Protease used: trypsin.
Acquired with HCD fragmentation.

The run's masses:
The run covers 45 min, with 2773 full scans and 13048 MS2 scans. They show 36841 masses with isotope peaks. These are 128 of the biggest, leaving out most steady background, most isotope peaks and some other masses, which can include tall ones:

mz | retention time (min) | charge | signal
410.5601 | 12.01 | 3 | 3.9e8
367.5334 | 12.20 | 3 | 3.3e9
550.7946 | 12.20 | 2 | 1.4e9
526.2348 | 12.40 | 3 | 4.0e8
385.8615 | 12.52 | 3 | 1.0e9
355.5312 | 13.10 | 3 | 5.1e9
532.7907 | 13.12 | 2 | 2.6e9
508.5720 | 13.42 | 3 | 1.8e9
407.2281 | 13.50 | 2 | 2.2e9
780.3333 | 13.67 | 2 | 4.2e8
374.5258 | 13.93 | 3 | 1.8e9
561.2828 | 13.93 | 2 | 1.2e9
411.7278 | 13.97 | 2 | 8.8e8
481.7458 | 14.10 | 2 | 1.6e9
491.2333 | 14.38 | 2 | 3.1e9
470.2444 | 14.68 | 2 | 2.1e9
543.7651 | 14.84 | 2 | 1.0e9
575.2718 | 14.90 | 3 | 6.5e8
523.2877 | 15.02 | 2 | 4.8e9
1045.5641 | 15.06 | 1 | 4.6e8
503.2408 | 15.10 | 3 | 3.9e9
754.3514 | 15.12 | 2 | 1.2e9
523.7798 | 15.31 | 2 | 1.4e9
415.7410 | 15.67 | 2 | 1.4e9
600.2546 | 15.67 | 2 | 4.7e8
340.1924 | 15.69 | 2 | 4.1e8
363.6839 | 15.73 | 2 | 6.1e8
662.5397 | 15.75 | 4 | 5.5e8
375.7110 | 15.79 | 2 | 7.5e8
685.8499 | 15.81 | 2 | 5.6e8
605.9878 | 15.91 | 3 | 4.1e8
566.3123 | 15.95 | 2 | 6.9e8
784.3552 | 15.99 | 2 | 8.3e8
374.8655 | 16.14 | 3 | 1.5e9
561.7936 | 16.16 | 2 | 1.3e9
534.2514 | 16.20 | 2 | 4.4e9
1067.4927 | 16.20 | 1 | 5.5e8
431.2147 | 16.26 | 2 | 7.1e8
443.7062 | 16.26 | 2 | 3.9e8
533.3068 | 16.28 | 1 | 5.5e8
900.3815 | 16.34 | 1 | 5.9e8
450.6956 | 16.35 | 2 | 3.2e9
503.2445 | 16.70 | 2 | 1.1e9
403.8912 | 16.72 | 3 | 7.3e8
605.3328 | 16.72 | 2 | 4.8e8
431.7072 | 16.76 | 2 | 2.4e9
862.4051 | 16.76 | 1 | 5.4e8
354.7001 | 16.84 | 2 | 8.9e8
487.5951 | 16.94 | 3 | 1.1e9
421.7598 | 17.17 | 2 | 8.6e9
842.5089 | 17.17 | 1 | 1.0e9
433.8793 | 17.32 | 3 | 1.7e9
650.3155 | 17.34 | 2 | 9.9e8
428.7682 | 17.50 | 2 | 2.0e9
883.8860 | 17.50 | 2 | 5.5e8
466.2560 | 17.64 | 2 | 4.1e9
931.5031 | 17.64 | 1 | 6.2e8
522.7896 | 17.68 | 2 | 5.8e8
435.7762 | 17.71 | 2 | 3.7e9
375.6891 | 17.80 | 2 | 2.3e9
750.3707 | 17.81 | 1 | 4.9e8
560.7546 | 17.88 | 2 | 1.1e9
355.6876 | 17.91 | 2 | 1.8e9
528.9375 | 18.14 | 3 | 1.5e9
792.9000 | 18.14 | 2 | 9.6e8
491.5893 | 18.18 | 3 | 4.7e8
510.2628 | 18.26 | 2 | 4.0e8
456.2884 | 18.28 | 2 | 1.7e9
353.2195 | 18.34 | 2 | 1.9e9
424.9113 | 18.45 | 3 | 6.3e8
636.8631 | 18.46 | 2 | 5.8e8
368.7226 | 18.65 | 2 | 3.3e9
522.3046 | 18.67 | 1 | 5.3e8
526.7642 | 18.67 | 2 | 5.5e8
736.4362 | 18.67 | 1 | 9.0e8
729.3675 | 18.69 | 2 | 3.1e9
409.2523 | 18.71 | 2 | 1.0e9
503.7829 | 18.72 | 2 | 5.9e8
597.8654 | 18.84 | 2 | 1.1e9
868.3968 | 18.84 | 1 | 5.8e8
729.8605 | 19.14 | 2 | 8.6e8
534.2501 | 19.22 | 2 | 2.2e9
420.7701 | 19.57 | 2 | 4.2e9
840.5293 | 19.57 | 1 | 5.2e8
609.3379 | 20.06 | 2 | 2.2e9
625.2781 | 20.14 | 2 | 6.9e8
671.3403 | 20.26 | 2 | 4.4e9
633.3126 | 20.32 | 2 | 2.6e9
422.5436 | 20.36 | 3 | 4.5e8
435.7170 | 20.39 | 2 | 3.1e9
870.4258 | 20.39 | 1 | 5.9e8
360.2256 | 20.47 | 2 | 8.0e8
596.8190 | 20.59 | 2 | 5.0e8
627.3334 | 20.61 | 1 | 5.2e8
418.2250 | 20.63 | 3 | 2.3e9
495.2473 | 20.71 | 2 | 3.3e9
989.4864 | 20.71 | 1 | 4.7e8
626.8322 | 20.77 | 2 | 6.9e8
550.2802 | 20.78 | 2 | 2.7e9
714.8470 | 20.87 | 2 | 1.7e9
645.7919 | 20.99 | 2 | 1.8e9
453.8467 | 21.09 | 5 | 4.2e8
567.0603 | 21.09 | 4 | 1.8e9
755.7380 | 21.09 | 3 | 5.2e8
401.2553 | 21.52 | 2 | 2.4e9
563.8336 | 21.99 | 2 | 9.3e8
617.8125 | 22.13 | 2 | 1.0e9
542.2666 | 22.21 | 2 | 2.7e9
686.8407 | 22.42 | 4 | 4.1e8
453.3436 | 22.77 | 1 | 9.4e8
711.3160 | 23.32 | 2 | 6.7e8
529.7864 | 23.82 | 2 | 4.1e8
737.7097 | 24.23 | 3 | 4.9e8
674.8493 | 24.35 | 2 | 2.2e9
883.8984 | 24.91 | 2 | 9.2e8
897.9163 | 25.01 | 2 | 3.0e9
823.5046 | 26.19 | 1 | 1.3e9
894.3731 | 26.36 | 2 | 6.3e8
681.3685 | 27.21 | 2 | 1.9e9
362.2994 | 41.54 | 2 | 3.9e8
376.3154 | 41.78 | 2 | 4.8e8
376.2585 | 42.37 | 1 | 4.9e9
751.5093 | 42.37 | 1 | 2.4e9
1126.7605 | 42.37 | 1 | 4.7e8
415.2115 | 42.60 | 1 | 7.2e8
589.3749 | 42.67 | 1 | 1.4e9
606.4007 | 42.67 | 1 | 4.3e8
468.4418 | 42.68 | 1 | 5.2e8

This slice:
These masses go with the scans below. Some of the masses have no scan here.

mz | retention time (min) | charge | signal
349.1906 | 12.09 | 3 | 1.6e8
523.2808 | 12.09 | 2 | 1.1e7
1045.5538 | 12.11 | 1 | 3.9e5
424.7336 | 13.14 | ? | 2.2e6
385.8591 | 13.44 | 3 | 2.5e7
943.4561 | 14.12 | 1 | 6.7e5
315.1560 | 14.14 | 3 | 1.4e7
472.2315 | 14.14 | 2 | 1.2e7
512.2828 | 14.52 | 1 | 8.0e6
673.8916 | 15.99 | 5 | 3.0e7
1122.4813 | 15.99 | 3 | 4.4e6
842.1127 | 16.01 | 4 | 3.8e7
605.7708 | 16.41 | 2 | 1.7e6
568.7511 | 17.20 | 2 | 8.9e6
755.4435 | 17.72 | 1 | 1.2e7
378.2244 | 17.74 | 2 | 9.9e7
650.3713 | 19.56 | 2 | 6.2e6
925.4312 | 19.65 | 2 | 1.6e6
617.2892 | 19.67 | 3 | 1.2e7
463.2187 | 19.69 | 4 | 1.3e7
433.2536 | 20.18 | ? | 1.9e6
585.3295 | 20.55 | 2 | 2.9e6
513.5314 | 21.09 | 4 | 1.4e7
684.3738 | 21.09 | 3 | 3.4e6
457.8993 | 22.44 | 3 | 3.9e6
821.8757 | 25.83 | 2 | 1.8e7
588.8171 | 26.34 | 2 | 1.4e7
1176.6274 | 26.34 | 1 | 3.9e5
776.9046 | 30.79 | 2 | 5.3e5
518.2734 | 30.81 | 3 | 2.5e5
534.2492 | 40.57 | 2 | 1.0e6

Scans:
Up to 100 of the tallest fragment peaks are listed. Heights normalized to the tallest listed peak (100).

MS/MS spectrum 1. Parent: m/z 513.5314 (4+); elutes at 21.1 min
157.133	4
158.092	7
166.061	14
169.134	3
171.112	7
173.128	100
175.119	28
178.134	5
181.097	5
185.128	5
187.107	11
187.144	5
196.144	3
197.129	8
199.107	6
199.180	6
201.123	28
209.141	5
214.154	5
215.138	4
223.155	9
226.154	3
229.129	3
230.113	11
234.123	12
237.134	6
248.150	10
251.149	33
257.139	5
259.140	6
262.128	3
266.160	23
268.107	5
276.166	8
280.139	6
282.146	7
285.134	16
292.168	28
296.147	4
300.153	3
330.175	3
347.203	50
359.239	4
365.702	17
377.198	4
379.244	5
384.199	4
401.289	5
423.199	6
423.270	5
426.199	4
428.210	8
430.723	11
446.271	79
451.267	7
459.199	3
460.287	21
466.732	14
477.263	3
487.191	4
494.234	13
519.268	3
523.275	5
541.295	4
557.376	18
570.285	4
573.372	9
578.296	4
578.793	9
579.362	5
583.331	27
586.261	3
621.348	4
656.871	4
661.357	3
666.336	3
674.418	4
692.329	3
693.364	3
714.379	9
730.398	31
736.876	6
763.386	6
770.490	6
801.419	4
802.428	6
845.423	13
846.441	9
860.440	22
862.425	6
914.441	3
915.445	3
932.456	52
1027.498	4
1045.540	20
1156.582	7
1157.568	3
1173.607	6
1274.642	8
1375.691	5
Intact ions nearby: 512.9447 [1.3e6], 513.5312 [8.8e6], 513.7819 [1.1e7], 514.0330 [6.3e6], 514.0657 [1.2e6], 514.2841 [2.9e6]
Top candidate: SLLHKPTTQISDFHVATR (confident)
Peak assignments: 158.092 (y1-NH3) | 171.112 (internal-VA) | 173.128 (a2) | 175.119 (y1) | 181.097 (internal-PT-H2O) | 199.107 (internal-PT) | 201.123 (b2) | 209.141 (internal-HV-CO) | 223.155 (internal-LH-CO) | 226.154 (internal-KP) | 230.113 (internal-TQ) | 237.134 (internal-HV) | 251.149 (internal-LH) | 257.139 (internal-FH-CO) | 259.140 (y2-NH3) | 266.160 (internal-HK) | 276.166 (y2) | 282.146 (internal-PTT-H2O) | 285.134 (internal-FH) | 292.168 (y5^2) | 300.153 (internal-PTT) | 330.175 (y3-NH3) | 347.203 (y3) | 365.702 (y6^2) | 379.244 (internal-LHK) | 423.270 (a4) | 428.210 (internal-PTTQ) | 446.271 (y4) | 451.267 (b4) | 466.732 (y8^2) | 487.191 (internal-SDFH) | 523.275 (y9^2) | 541.295 (internal-PTTQI) | 578.296 (y10-H2O^2) | 578.793 (y10-NH3^2) | 579.362 (b5) | 583.331 (y5) | 661.357 (b12^2) | 730.398 (y6) | 736.876 (y13^2) | 845.423 (y7) | 860.440 (y15-H2O^2) | 914.441 (y8-H2O) | 915.445 (y8-H2O 13C) | 932.456 (y8) | 1045.540 (y9) | 1156.582 (y10-NH3) | 1173.607 (y10) | 1274.642 (y11) | 1375.691 (y12)

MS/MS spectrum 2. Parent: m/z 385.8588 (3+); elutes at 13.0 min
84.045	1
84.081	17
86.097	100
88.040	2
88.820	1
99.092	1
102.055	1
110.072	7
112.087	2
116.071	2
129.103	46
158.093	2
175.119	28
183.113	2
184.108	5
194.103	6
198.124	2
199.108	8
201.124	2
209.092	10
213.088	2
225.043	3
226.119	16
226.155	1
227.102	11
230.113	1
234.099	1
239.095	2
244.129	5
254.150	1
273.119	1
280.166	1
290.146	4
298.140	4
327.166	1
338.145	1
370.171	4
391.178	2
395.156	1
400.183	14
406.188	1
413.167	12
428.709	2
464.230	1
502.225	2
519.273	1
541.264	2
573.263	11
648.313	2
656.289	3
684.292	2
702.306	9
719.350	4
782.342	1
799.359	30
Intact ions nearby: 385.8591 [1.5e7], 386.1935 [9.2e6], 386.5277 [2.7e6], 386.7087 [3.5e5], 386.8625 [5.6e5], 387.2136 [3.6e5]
Top candidate: IDKPEADPDR (confident)
Peak assignments: 84.045 (imm(E-H2O)) | 84.081 (imm(K-NH3)) | 86.097 (imm(L/I)) | 88.040 (imm(D)) | 102.055 (imm(E)) | 112.087 (imm(R-NH3)) | 158.093 (y1-NH3) | 175.119 (y1) | 194.103 (y3^2) | 199.108 (internal-PE-CO) | 201.124 (a2) | 209.092 (internal-PE-H2O) | 213.088 (internal-DP) | 226.155 (internal-KP) | 227.102 (internal-PE) | 244.129 (internal-DK) | 273.119 (y2-NH3) | 290.146 (y2) | 298.140 (internal-PEA) | 370.171 (y3-NH3) | 391.178 (y7-H2O^2) | 400.183 (y7^2) | 413.167 (internal-PEAD) | 464.230 (y8^2) | 502.225 (y4) | 573.263 (y5) | 684.292 (y6-H2O) | 702.306 (y6) | 799.359 (y7)

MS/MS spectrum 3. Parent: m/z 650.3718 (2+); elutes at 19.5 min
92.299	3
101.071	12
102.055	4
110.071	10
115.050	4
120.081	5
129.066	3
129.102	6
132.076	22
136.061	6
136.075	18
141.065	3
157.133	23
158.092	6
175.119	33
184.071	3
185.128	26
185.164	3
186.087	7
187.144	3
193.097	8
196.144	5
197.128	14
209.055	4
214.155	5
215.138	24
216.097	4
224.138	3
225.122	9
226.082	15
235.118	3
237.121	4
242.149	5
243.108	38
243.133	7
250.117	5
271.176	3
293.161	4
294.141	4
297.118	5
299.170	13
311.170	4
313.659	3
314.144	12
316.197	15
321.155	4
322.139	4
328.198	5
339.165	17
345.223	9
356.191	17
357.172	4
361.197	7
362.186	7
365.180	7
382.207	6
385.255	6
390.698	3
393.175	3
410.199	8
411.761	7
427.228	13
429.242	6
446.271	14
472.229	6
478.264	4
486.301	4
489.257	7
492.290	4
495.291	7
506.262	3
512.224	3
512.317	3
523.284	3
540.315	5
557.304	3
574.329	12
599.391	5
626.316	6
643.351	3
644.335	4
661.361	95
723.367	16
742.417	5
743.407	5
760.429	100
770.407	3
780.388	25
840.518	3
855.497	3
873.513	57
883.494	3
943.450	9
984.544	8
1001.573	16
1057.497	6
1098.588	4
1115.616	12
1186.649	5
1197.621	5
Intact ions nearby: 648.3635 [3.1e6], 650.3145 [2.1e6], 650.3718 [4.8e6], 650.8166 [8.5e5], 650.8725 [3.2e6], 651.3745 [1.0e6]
Top candidate: LANQLVSQTGLR (confident)
Peak assignments: 101.071 (imm(Q)) | 157.133 (a2) | 158.092 (y1-NH3) | 175.119 (y1) | 185.128 (b2) | 186.087 (internal-AN) | 214.155 (internal-QL-CO) | 216.097 (internal-SQ) | 242.149 (internal-QL) | 243.108 (internal-NQ) | 271.176 (a3) | 299.170 (b3) | 314.144 (internal-ANQ) | 328.198 (y3-NH3) | 345.223 (y3) | 356.191 (internal-NQL) | 410.199 (b4-NH3) | 427.228 (b4) | 429.242 (y4-NH3) | 446.271 (y4) | 512.317 (a5) | 523.284 (b5-NH3) | 540.315 (b5) | 557.304 (y5-NH3) | 574.329 (y5) | 643.351 (y6-H2O) | 644.335 (y6-NH3) | 661.361 (y6) | 742.417 (y7-H2O) | 743.407 (y7-NH3) | 760.429 (y7) | 855.497 (y8-H2O) | 873.513 (y8) | 984.544 (y9-NH3) | 1001.573 (y9) | 1098.588 (y10-NH3) | 1115.616 (y10) | 1186.649 (y11)
Looks chimeric with: ELNYGPHQWR, 2+, precursor 650.32. Ions: 243.133 (b2) | 361.197 (y2) | 489.257 (y3) | 626.316 (y4) | 723.367 (y5) | 780.388 (y6) | 943.450 (y7) | 1057.497 (y8)

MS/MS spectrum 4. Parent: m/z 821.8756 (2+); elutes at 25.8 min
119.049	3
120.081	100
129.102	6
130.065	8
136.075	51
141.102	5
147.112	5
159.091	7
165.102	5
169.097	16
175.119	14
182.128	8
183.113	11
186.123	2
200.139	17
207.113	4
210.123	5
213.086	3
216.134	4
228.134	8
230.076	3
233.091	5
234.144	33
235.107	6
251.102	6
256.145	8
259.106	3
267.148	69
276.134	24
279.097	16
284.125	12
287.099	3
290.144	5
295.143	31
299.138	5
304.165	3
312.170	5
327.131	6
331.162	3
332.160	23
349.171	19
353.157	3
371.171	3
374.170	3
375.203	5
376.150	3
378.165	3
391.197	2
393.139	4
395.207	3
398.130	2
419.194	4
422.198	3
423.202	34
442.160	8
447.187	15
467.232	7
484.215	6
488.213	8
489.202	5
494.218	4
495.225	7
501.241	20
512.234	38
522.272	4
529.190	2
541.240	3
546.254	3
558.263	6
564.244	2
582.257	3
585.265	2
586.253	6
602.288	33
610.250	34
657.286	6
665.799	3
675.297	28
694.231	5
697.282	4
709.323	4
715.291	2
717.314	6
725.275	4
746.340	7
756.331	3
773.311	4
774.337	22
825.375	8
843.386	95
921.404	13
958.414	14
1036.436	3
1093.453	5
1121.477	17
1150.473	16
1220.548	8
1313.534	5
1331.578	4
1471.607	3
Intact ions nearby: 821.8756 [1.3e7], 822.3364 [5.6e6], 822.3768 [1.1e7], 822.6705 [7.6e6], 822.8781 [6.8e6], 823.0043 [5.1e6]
Top candidate: FFQVYDPAYYDSK (confident)
Peak assignments: 120.081 (imm(F)) | 129.102 (y1-H2O) | 136.075 (imm(Y)) | 141.102 (internal-PA-CO) | 147.112 (y1) | 169.097 (internal-PA) | 200.139 (internal-QV-CO) | 207.113 (internal-AY-CO) | 213.086 (internal-DP) | 216.134 (y2-H2O) | 228.134 (internal-QV) | 234.144 (y2) | 235.107 (internal-AY) | 251.102 (internal-YD-CO) | 267.148 (a2) | 276.134 (internal-FQ) | 279.097 (internal-YD) | 284.125 (internal-DPA) | 295.143 (b2) | 299.138 (internal-YY-CO) | 327.131 (internal-YY) | 331.162 (y3-H2O) | 332.160 (internal-PAY) | 349.171 (y3) | 375.203 (internal-FQV) | 376.150 (internal-YDP) | 378.165 (internal-VYD) | 391.197 (internal-QVY) | 395.207 (a3) | 422.198 (y7^2) | 423.202 (b3) | 442.160 (internal-YYD) | 447.187 (internal-YDPA) | 494.218 (y4-H2O) | 495.225 (internal-PAYY) | 512.234 (y4) | 522.272 (b4) | 529.190 (internal-YYDS) | 610.250 (internal-PAYYD) | 657.286 (y5-H2O) | 665.799 (y11-H2O^2) | 675.297 (y5) | 697.282 (internal-PAYYDS) | 746.340 (y6) | 825.375 (y7-H2O) | 843.386 (y7) | 958.414 (y8) | 1121.477 (y9) | 1220.548 (y10) | 1331.578 (y11-NH3)

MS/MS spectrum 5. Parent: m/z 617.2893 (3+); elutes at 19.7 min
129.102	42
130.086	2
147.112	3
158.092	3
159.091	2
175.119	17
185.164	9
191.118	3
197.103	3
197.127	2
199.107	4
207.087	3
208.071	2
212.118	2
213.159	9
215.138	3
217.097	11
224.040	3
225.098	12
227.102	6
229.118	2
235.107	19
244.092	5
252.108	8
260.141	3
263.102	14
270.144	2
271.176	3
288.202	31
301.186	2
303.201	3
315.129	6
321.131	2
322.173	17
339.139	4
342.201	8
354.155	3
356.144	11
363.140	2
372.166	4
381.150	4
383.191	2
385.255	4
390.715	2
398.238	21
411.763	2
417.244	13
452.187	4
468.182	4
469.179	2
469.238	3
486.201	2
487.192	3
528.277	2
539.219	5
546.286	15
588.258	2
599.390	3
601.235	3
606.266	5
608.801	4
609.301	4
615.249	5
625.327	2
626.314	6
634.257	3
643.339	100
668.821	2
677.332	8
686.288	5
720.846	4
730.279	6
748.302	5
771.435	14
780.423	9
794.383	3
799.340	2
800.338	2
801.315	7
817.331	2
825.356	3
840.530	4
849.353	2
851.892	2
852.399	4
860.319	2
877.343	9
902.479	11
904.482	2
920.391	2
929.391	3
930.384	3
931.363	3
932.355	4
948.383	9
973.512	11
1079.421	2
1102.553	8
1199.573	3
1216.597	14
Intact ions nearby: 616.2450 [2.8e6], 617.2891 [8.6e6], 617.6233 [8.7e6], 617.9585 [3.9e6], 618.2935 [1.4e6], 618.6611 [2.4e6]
Top candidate: FDFSHNEAMKPEEIR (confident)
Peak assignments: 158.092 (y1-NH3) | 175.119 (y1) | 197.103 (internal-SH-CO) | 199.107 (internal-PE-CO) | 207.087 (internal-SH-H2O) | 225.098 (internal-SH) | 227.102 (internal-PE) | 235.107 (a2) | 244.092 (internal-NE) | 252.108 (internal-HN) | 260.141 (internal-MK) | 263.102 (b2) | 271.176 (y2-NH3) | 288.202 (y2) | 315.129 (internal-NEA) | 321.131 (internal-SHN-H2O) | 322.173 (y5^2) | 339.139 (internal-SHN) | 354.155 (internal-FSH-H2O) | 356.144 (internal-PEE) | 363.140 (internal-HNE-H2O) | 372.166 (internal-FSH) | 381.150 (internal-HNE) | 417.244 (y3) | 452.187 (internal-HNEA) | 468.182 (internal-SHNE) | 487.192 (internal-DFSH) | 528.277 (y4-H2O) | 546.286 (y4) | 606.266 (a5) | 608.801 (y10^2) | 609.301 (y10^2 13C) | 625.327 (y5-H2O) | 626.314 (y5-NH3) | 634.257 (b5) | 643.339 (y5) | 668.821 (y11-NH3^2) | 677.332 (y11^2) | 720.846 (y12^2) | 748.302 (b6) | 771.435 (y6) | 794.383 (y13^2) | 849.353 (a7) | 851.892 (y14^2) | 852.399 (y14^2 13C) | 860.319 (b7-NH3) | 877.343 (b7) | 902.479 (y7) | 920.391 (a8) | 931.363 (b8-NH3) | 948.383 (b8) | 973.512 (y8) | 1079.421 (b9) | 1102.553 (y9) | 1199.573 (y10-NH3) | 1216.597 (y10)

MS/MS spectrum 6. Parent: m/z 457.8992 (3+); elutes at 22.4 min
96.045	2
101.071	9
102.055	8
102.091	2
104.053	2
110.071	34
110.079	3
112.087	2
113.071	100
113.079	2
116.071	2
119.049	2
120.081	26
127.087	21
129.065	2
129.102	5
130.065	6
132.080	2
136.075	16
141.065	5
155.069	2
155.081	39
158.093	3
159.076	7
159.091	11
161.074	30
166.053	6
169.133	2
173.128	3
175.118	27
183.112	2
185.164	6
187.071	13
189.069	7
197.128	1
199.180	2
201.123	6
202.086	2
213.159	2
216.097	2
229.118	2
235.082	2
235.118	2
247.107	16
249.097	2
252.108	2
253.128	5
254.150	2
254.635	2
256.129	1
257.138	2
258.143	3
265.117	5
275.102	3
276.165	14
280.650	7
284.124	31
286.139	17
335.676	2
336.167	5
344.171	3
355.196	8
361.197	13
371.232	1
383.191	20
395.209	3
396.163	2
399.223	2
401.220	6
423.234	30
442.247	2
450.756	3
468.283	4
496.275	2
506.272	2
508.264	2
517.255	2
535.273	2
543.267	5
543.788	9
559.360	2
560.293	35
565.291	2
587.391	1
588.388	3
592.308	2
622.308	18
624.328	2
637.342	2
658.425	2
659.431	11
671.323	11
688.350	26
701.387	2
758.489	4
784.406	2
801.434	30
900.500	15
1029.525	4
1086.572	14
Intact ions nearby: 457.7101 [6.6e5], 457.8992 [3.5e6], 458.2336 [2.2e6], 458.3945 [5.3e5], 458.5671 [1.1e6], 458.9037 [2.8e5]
Top candidate: GMPGEVLQHFTR (confident)
Peak assignments: 101.071 (imm(Q)) | 102.055 (imm(E)) | 104.053 (imm(M)) | 110.071 (imm(H)) | 112.087 (imm(R-NH3)) | 120.081 (imm(F)) | 127.087 (internal-PG-CO) | 155.081 (internal-PG) | 158.093 (y1-NH3) | 159.076 (internal-GE-CO) | 161.074 (a2) | 175.118 (y1) | 185.164 (internal-VL-CO) | 187.071 (internal-GE) | 189.069 (b2) | 201.123 (internal-EV-CO) | 213.159 (internal-VL) | 229.118 (internal-EV) | 276.165 (y2) | 280.650 (y4^2) | 284.124 (internal-PGE) | 286.139 (internal-GEV) | 335.676 (y5-H2O^2) | 336.167 (y5-NH3^2) | 383.191 (internal-PGEV) | 395.209 (y10^3) | 399.223 (internal-GEVL) | 401.220 (y6^2) | 423.234 (y3) | 450.756 (y7^2) | 496.275 (internal-PGEVL) | 506.272 (y8-H2O^2) | 535.273 (y9-NH3^2) | 543.267 (y4-NH3) | 543.788 (y9^2) | 560.293 (y4) | 592.308 (y10^2) | 671.323 (y5-NH3) | 688.350 (y5) | 784.406 (y6-NH3) | 801.434 (y6) | 900.500 (y7) | 1086.572 (y9)

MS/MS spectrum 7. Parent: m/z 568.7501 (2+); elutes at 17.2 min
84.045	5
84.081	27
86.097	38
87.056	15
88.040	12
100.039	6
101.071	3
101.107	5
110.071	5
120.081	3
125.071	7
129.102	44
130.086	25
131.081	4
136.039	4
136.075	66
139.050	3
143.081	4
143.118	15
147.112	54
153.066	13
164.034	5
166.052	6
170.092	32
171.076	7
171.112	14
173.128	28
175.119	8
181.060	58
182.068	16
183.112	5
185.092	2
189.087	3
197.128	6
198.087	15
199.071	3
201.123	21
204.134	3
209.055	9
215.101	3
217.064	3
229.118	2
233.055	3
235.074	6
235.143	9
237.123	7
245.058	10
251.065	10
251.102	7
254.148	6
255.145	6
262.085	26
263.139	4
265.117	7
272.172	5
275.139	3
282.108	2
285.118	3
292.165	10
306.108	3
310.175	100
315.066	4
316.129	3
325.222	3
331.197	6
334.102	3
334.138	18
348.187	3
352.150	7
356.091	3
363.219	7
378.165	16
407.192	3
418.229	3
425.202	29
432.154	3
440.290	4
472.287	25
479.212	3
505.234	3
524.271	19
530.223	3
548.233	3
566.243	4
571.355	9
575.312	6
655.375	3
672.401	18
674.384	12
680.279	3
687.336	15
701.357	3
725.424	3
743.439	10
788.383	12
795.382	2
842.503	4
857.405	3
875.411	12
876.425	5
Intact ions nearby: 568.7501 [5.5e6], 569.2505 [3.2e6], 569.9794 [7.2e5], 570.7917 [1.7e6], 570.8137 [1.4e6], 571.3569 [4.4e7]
Top candidate: NM(ox)STYVDYK (confident)
Peak assignments: 84.081 (imm(K-NH3)) | 87.056 (a1) | 88.040 (imm(D)) | 101.107 (imm(K)) | 129.102 (y1-H2O) | 130.086 (y1-NH3) | 136.075 (imm(Y)) | 147.112 (y1) | 198.087 (b2-CH4SO) | 245.058 (b2-NH3) | 262.085 (b2) | 285.118 (b3-CH4SO) | 292.165 (y2-H2O) | 310.175 (y2) | 334.138 (internal-STY-H2O) | 352.150 (internal-STY) | 378.165 (internal-YVD) | 407.192 (y3-H2O) | 425.202 (y3) | 432.154 (b4-H2O) | 479.212 (internal-TYVD) | 524.271 (y4) | 687.336 (y5) | 788.383 (y6) | 857.405 (y7-H2O) | 875.411 (y7)

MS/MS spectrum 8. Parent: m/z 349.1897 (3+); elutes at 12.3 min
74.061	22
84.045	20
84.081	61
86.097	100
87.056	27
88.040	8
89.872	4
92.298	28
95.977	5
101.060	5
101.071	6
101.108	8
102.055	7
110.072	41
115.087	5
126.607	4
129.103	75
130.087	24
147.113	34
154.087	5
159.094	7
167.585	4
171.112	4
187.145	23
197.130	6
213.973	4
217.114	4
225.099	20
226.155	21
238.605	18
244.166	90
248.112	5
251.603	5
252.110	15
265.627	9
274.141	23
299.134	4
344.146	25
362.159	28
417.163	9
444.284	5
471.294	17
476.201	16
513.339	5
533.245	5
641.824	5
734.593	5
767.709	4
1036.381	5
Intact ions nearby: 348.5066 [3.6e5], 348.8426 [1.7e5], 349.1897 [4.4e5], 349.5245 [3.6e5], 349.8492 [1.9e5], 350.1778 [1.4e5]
Top candidate: SHHNVGGLPK (confident)
Peak assignments: 74.061 (y1^2) | 84.081 (imm(K-NH3)) | 86.097 (imm(L/I)) | 87.056 (imm(N)) | 101.108 (imm(K)) | 110.072 (imm(H)) | 129.103 (y1-H2O) | 130.087 (y1-NH3) | 147.113 (y1) | 171.112 (internal-GL) | 225.099 (b2) | 226.155 (y2-H2O) | 238.605 (b4^2) | 244.166 (y2) | 252.110 (internal-HN) | 344.146 (b3-H2O) | 362.159 (b3) | 471.294 (y5) | 476.201 (b4)

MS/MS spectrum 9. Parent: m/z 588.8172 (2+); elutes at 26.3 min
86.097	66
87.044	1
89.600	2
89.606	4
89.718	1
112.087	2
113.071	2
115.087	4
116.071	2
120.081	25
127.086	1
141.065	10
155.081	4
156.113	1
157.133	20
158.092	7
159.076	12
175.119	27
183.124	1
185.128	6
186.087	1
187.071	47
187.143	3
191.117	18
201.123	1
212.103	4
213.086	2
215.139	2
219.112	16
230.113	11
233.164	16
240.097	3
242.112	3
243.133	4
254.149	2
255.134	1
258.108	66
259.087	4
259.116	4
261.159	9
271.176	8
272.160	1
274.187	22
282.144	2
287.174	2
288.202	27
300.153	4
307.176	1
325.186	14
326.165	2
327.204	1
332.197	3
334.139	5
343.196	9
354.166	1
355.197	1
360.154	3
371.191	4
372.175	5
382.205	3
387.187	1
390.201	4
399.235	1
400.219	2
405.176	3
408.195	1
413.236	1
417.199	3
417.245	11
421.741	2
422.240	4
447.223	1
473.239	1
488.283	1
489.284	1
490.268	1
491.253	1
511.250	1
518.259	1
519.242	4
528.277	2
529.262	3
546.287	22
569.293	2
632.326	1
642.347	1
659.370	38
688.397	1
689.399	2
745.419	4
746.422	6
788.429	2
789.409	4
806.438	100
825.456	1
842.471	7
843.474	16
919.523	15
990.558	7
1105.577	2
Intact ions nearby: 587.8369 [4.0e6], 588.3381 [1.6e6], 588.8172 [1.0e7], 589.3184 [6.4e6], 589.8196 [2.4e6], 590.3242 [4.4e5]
Top candidate: ADAIFIEELR (confident)
Peak assignments: 86.097 (imm(L/I)) | 112.087 (imm(R-NH3)) | 120.081 (imm(F)) | 157.133 (internal-AI-CO) | 158.092 (y1-NH3) | 159.076 (a2) | 175.119 (y1) | 185.128 (internal-AI) | 187.071 (b2) | 215.139 (internal-IE-CO) | 230.113 (a3) | 233.164 (internal-IF-CO) | 240.097 (b3-H2O) | 243.133 (internal-IE) | 258.108 (b3) | 261.159 (internal-IF) | 271.176 (y2-NH3) | 288.202 (y2) | 300.153 (internal-DAI) | 332.197 (internal-AIF) | 343.196 (a4) | 354.166 (internal-IEE-H2O) | 371.191 (b4) | 372.175 (internal-IEE) | 390.201 (internal-FIE) | 399.235 (y3-H2O) | 400.219 (y3-NH3) | 417.245 (y3) | 447.223 (internal-DAIF) | 490.268 (a5) | 518.259 (b5) | 519.242 (internal-FIEE) | 528.277 (y4-H2O) | 529.262 (y4-NH3) | 546.287 (y4) | 642.347 (y5-NH3) | 659.370 (y5) | 788.429 (y6-H2O) | 789.409 (y6-NH3) | 806.438 (y6) | 919.523 (y7) | 990.558 (y8) | 1105.577 (y9)

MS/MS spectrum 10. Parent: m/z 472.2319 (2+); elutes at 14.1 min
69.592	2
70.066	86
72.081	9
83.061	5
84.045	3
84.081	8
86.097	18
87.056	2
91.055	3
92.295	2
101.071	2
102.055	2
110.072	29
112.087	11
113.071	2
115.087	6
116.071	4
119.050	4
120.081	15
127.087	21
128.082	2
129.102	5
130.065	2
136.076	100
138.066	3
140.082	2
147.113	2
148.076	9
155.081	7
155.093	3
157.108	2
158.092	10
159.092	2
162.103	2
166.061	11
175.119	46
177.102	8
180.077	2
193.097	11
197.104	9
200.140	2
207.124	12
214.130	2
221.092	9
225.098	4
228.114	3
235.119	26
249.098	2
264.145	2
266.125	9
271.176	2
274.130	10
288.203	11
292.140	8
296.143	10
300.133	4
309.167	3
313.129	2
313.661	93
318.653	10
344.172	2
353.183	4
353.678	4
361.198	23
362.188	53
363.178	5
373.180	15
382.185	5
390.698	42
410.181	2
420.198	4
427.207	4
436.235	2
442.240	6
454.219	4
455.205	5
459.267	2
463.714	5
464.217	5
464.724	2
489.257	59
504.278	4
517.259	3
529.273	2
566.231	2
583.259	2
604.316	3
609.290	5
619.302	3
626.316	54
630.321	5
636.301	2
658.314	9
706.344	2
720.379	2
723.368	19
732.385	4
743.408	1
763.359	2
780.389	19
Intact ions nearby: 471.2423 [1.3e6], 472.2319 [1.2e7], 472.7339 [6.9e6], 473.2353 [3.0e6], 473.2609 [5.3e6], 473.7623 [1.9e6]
Top candidate: YGPHQWR (confident)
Peak assignments: 70.066 (imm(P)) | 84.045 (imm(Q-NH3)) | 101.071 (imm(Q)) | 110.072 (imm(H)) | 112.087 (imm(R-NH3)) | 127.087 (internal-GP-CO) | 136.076 (imm(Y)) | 155.081 (internal-GP) | 157.108 (y1-H2O) | 158.092 (y1-NH3) | 159.092 (imm(W)) | 175.119 (y1) | 193.097 (a2) | 207.124 (internal-PH-CO) | 221.092 (b2) | 235.119 (internal-PH) | 266.125 (internal-HQ) | 292.140 (internal-GPH) | 300.133 (b3-H2O) | 313.661 (y4^2) | 344.172 (y2-NH3) | 353.678 (y5-NH3^2) | 361.198 (y2) | 362.188 (y5^2) | 363.178 (internal-PHQ) | 382.185 (y6-NH3^2) | 390.698 (y6^2) | 420.198 (internal-GPHQ) | 427.207 (a4) | 455.205 (b4) | 463.714 (prec-NH3^2) | 464.217 (prec-NH3^2 13C) | 489.257 (y3) | 566.231 (b5-NH3) | 583.259 (b5) | 609.290 (y4-NH3) | 626.316 (y4) | 706.344 (y5-NH3) | 723.368 (y5) | 763.359 (y6-NH3) | 780.389 (y6)

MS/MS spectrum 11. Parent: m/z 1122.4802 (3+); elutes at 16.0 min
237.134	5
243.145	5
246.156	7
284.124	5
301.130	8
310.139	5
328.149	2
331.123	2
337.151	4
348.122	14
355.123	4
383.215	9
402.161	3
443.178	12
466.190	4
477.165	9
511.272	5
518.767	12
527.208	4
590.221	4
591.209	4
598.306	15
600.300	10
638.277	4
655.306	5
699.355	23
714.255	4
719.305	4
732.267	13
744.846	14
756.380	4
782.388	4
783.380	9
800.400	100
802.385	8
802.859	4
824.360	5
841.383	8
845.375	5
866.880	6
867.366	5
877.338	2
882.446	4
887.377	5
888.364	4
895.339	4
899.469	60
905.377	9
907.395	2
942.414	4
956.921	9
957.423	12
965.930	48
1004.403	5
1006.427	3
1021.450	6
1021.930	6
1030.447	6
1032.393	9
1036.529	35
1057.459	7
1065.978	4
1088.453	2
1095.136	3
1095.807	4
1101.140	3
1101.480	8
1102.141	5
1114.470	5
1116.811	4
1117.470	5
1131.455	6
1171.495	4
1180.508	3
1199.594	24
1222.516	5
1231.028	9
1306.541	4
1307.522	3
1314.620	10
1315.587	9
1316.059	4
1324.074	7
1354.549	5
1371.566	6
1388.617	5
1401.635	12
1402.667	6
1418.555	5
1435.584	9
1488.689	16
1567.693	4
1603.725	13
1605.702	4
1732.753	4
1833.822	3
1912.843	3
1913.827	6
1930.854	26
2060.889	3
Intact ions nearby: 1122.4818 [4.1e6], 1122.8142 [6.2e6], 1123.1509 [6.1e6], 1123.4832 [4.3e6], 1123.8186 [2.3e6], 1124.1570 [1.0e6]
Top candidate: M(ox)AEENKWTDNAEPTEDSSDYHVTTSQHAR (confident)
Peak assignments: 237.134 (internal-HV) | 243.145 (internal-NK) | 246.156 (y2) | 284.124 (b3-CH4SO) | 301.130 (internal-YH) | 310.139 (internal-EPT-H2O) | 328.149 (internal-EPT) | 331.123 (internal-TDN) | 348.122 (b3) | 383.215 (y3) | 402.161 (internal-TDNA) | 443.178 (internal-PTED) | 477.165 (b4) | 511.272 (y4) | 518.767 (y9^2) | 527.208 (b5-CH4SO) | 591.209 (b5) | 598.306 (y5) | 600.300 (y10^2) | 655.306 (b6-CH4SO) | 699.355 (y6) | 719.305 (b6) | 744.846 (y13^2) | 782.388 (y7-H2O) | 783.380 (y7-NH3) | 800.400 (y7) | 841.383 (b7-CH4SO) | 866.880 (y15^2) | 882.446 (y8-NH3) | 887.377 (b7-H2O) | 888.364 (b7-NH3) | 899.469 (y8) | 905.377 (b7) | 956.921 (y17-H2O^2) | 957.423 (y17-NH3^2) | 965.930 (y17^2) | 1006.427 (b8) | 1021.450 (y18-H2O^2) | 1021.930 (y18-NH3^2) | 1030.447 (y18^2) | 1036.529 (y9) | 1057.459 (y19-NH3^2) | 1065.978 (y19^2) | 1114.470 (y20-NH3^2) | 1116.811 (prec-NH3^3) | 1171.495 (y21-H2O^2) | 1180.508 (y21^2) | 1199.594 (y10) | 1222.516 (y22-NH3^2) | 1231.028 (y22^2) | 1306.541 (b11) | 1314.620 (y11) | 1324.074 (y23^2) | 1418.555 (b12-NH3) | 1435.584 (b12) | 1488.689 (y13) | 1603.725 (y14) | 1732.753 (y15) | 1912.843 (y17-H2O) | 1913.827 (y17-NH3) | 1930.854 (y17)

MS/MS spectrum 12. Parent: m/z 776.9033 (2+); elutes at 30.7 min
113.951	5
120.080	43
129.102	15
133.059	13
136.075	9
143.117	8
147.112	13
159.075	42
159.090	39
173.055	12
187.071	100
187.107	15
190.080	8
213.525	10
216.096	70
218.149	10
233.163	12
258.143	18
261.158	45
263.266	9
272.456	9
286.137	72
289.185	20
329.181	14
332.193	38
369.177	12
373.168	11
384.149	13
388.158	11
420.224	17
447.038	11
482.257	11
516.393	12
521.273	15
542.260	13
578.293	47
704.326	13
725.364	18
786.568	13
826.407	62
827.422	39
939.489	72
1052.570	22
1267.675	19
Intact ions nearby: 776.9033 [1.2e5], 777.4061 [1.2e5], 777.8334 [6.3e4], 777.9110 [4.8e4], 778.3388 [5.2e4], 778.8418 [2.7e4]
Top candidate: DAVSQIITFGTMAAK (confident)
Peak assignments: 120.080 (imm(F)) | 129.102 (y1-H2O) | 147.112 (y1) | 159.075 (a2) | 187.071 (b2) | 187.107 (internal-VS) | 216.096 (internal-SQ) | 218.149 (y2) | 258.143 (a3) | 286.137 (b3) | 289.185 (y3) | 329.181 (internal-SQI) | 373.168 (b4) | 420.224 (y4) | 521.273 (y5) | 578.293 (y6) | 725.364 (y7) | 826.407 (y8) | 939.489 (y9) | 1052.570 (y10) | 1267.675 (y12)

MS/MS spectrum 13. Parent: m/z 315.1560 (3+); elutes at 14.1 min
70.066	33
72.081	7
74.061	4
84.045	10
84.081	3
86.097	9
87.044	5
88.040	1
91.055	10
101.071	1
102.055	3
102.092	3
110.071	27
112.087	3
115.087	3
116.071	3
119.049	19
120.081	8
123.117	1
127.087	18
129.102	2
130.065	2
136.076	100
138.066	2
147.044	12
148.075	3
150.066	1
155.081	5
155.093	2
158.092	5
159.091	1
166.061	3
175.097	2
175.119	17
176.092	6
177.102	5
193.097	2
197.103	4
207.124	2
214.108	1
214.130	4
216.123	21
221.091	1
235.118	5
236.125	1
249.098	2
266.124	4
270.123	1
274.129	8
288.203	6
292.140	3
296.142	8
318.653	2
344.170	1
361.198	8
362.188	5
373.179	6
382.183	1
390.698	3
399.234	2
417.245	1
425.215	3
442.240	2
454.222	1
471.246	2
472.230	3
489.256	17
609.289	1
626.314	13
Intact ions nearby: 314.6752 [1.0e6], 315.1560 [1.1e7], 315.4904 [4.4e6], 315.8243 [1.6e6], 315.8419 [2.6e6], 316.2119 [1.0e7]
Same neutral mass as scan 10, at another charge and at about the same time. Recurring here: scan 10's b2, y1, y2, y3, y4, y5^2 and y6^2.
Top candidate: YGPHQWR (confident)
Peak assignments: 70.066 (imm(P)) | 84.045 (imm(Q-NH3)) | 101.071 (imm(Q)) | 110.071 (imm(H)) | 112.087 (imm(R-NH3)) | 127.087 (internal-GP-CO) | 136.076 (imm(Y)) | 155.081 (internal-GP) | 158.092 (y1-NH3) | 159.091 (imm(W)) | 175.119 (y1) | 193.097 (a2) | 207.124 (internal-PH-CO) | 221.091 (b2) | 235.118 (internal-PH) | 266.124 (internal-HQ) | 292.140 (internal-GPH) | 344.170 (y2-NH3) | 361.198 (y2) | 362.188 (y5^2) | 382.183 (y6-NH3^2) | 390.698 (y6^2) | 471.246 (y3-H2O) | 472.230 (y3-NH3) | 489.256 (y3) | 609.289 (y4-NH3) | 626.314 (y4)

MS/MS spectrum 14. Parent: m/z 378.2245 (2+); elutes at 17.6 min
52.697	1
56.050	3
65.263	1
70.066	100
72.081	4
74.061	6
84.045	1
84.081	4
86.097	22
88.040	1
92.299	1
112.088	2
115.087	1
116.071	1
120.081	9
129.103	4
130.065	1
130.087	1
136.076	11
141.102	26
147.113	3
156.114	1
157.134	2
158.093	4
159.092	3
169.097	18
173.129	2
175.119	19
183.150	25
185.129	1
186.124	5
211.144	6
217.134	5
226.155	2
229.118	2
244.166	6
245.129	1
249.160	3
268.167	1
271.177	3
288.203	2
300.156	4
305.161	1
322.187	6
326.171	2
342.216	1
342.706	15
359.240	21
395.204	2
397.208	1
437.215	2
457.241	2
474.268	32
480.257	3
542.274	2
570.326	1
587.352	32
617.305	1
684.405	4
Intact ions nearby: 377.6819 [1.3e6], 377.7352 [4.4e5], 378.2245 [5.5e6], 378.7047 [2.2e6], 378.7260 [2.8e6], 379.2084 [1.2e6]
Top candidate: APLDALR (confident)
Peak assignments: 70.066 (imm(P)) | 86.097 (imm(L/I)) | 88.040 (imm(D)) | 112.088 (imm(R-NH3)) | 141.102 (a2) | 157.134 (internal-AL-CO) | 158.093 (y1-NH3) | 169.097 (b2) | 175.119 (y1) | 183.150 (internal-PL-CO) | 185.129 (internal-AL) | 211.144 (internal-PL) | 229.118 (internal-LD) | 271.177 (y2-NH3) | 288.203 (y2) | 300.156 (internal-LDA) | 326.171 (internal-PLD) | 342.216 (y3-NH3) | 342.706 (y6^2) | 359.240 (y3) | 397.208 (b4) | 457.241 (y4-NH3) | 474.268 (y4) | 570.326 (y5-NH3) | 587.352 (y5) | 684.405 (y6)

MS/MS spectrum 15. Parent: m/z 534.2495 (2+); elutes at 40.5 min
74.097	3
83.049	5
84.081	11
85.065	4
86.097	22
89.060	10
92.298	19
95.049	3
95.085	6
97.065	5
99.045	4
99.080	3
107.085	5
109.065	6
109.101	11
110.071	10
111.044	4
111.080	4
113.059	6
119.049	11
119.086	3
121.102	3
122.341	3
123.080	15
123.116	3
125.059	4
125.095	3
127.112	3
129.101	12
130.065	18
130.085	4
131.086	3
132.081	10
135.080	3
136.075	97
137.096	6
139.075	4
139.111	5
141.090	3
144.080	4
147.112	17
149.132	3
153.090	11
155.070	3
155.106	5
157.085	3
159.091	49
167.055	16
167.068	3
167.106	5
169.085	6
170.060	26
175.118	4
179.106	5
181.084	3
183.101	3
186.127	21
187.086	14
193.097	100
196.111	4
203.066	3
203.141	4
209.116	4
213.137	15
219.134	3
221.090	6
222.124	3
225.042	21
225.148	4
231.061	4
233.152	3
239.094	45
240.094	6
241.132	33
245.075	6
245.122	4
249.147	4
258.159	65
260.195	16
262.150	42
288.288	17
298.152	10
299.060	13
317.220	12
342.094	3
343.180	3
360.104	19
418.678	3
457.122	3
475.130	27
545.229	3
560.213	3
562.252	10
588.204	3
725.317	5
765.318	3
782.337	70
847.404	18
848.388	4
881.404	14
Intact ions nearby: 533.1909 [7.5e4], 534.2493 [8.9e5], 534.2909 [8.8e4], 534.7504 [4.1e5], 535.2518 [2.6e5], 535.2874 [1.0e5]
Top candidate: WVGYGQDSR (confident)
Peak assignments: 136.075 (imm(Y)) | 159.091 (imm(W)) | 175.118 (y1) | 245.122 (y2-NH3) | 258.159 (a2) | 262.150 (y2) | 545.229 (y5-NH3) | 562.252 (y5) | 725.317 (y6) | 765.318 (y7-NH3) | 782.337 (y7) | 881.404 (y8)

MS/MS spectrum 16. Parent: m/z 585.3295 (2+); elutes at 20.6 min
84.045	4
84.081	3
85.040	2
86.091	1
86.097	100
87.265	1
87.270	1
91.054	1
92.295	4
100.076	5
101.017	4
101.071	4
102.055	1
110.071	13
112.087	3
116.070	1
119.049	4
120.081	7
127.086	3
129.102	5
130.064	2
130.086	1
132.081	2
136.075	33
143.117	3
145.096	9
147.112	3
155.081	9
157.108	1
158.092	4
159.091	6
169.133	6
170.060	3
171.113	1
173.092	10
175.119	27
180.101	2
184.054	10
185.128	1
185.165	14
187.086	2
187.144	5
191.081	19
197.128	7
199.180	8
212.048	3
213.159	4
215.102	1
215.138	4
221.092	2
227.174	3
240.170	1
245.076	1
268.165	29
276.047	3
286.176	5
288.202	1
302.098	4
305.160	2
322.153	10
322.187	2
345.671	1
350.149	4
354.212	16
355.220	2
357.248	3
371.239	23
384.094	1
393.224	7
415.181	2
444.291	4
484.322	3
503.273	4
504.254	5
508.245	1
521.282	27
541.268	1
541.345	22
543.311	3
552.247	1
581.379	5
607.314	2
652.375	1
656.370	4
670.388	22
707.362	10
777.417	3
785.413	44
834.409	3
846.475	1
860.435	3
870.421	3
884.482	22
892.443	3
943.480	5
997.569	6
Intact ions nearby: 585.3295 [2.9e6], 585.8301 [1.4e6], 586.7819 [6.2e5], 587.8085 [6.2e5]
Top candidate: ATLVDEGIPVR (confident)
Peak assignments: 84.045 (imm(E-H2O)) | 86.097 (imm(L/I)) | 102.055 (imm(E)) | 112.087 (imm(R-NH3)) | 143.117 (internal-GI-CO) | 145.096 (a2) | 155.081 (b2-H2O) | 157.108 (y1-H2O) | 158.092 (y1-NH3) | 169.133 (internal-PV-CO) | 171.113 (internal-GI) | 173.092 (b2) | 175.119 (y1) | 185.165 (internal-LV-CO) | 187.144 (internal-TL-CO) | 197.128 (internal-PV) | 213.159 (internal-LV) | 215.102 (internal-VD) | 215.138 (internal-TL) | 245.076 (internal-DE) | 268.165 (b3-H2O) | 286.176 (b3) | 302.098 (internal-DEG) | 354.212 (y3-NH3) | 371.239 (y3) | 415.181 (internal-DEGI) | 484.322 (y4) | 541.345 (y5) | 652.375 (y6-H2O) | 670.388 (y6) | 785.413 (y7) | 884.482 (y8) | 997.569 (y9)

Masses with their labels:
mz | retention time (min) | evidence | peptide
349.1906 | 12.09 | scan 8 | SHHNVGGLPK
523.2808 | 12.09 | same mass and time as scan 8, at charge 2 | SHHNVGGLPK
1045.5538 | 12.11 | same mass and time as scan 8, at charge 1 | SHHNVGGLPK
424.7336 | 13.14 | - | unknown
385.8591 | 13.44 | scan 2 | IDKPEADPDR
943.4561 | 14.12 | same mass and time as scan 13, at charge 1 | YGPHQWR
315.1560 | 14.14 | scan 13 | YGPHQWR
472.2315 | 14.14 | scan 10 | YGPHQWR
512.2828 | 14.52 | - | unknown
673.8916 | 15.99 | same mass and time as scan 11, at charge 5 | M(ox)AEENKWTDNAEPTEDSSDYHVTTSQHAR
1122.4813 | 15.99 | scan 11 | M(ox)AEENKWTDNAEPTEDSSDYHVTTSQHAR
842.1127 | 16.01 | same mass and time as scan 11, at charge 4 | M(ox)AEENKWTDNAEPTEDSSDYHVTTSQHAR
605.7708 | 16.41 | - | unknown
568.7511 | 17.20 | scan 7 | NM(ox)STYVDYK
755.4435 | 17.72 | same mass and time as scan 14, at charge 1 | APLDALR
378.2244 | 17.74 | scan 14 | APLDALR
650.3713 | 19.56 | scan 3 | LANQLVSQTGLR
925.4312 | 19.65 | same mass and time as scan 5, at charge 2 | FDFSHNEAMKPEEIR
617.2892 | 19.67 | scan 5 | FDFSHNEAMKPEEIR
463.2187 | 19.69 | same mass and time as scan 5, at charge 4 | FDFSHNEAMKPEEIR
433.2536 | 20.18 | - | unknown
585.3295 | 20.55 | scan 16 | ATLVDEGIPVR
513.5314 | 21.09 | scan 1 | SLLHKPTTQISDFHVATR
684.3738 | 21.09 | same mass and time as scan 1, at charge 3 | SLLHKPTTQISDFHVATR
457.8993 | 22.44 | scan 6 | GMPGEVLQHFTR
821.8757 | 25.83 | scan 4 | FFQVYDPAYYDSK
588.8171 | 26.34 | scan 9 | ADAIFIEELR
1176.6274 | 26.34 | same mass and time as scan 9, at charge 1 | ADAIFIEELR
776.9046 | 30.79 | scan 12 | DAVSQIITFGTMAAK
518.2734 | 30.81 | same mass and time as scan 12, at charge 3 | DAVSQIITFGTMAAK
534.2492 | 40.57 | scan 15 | WVGYGQDSR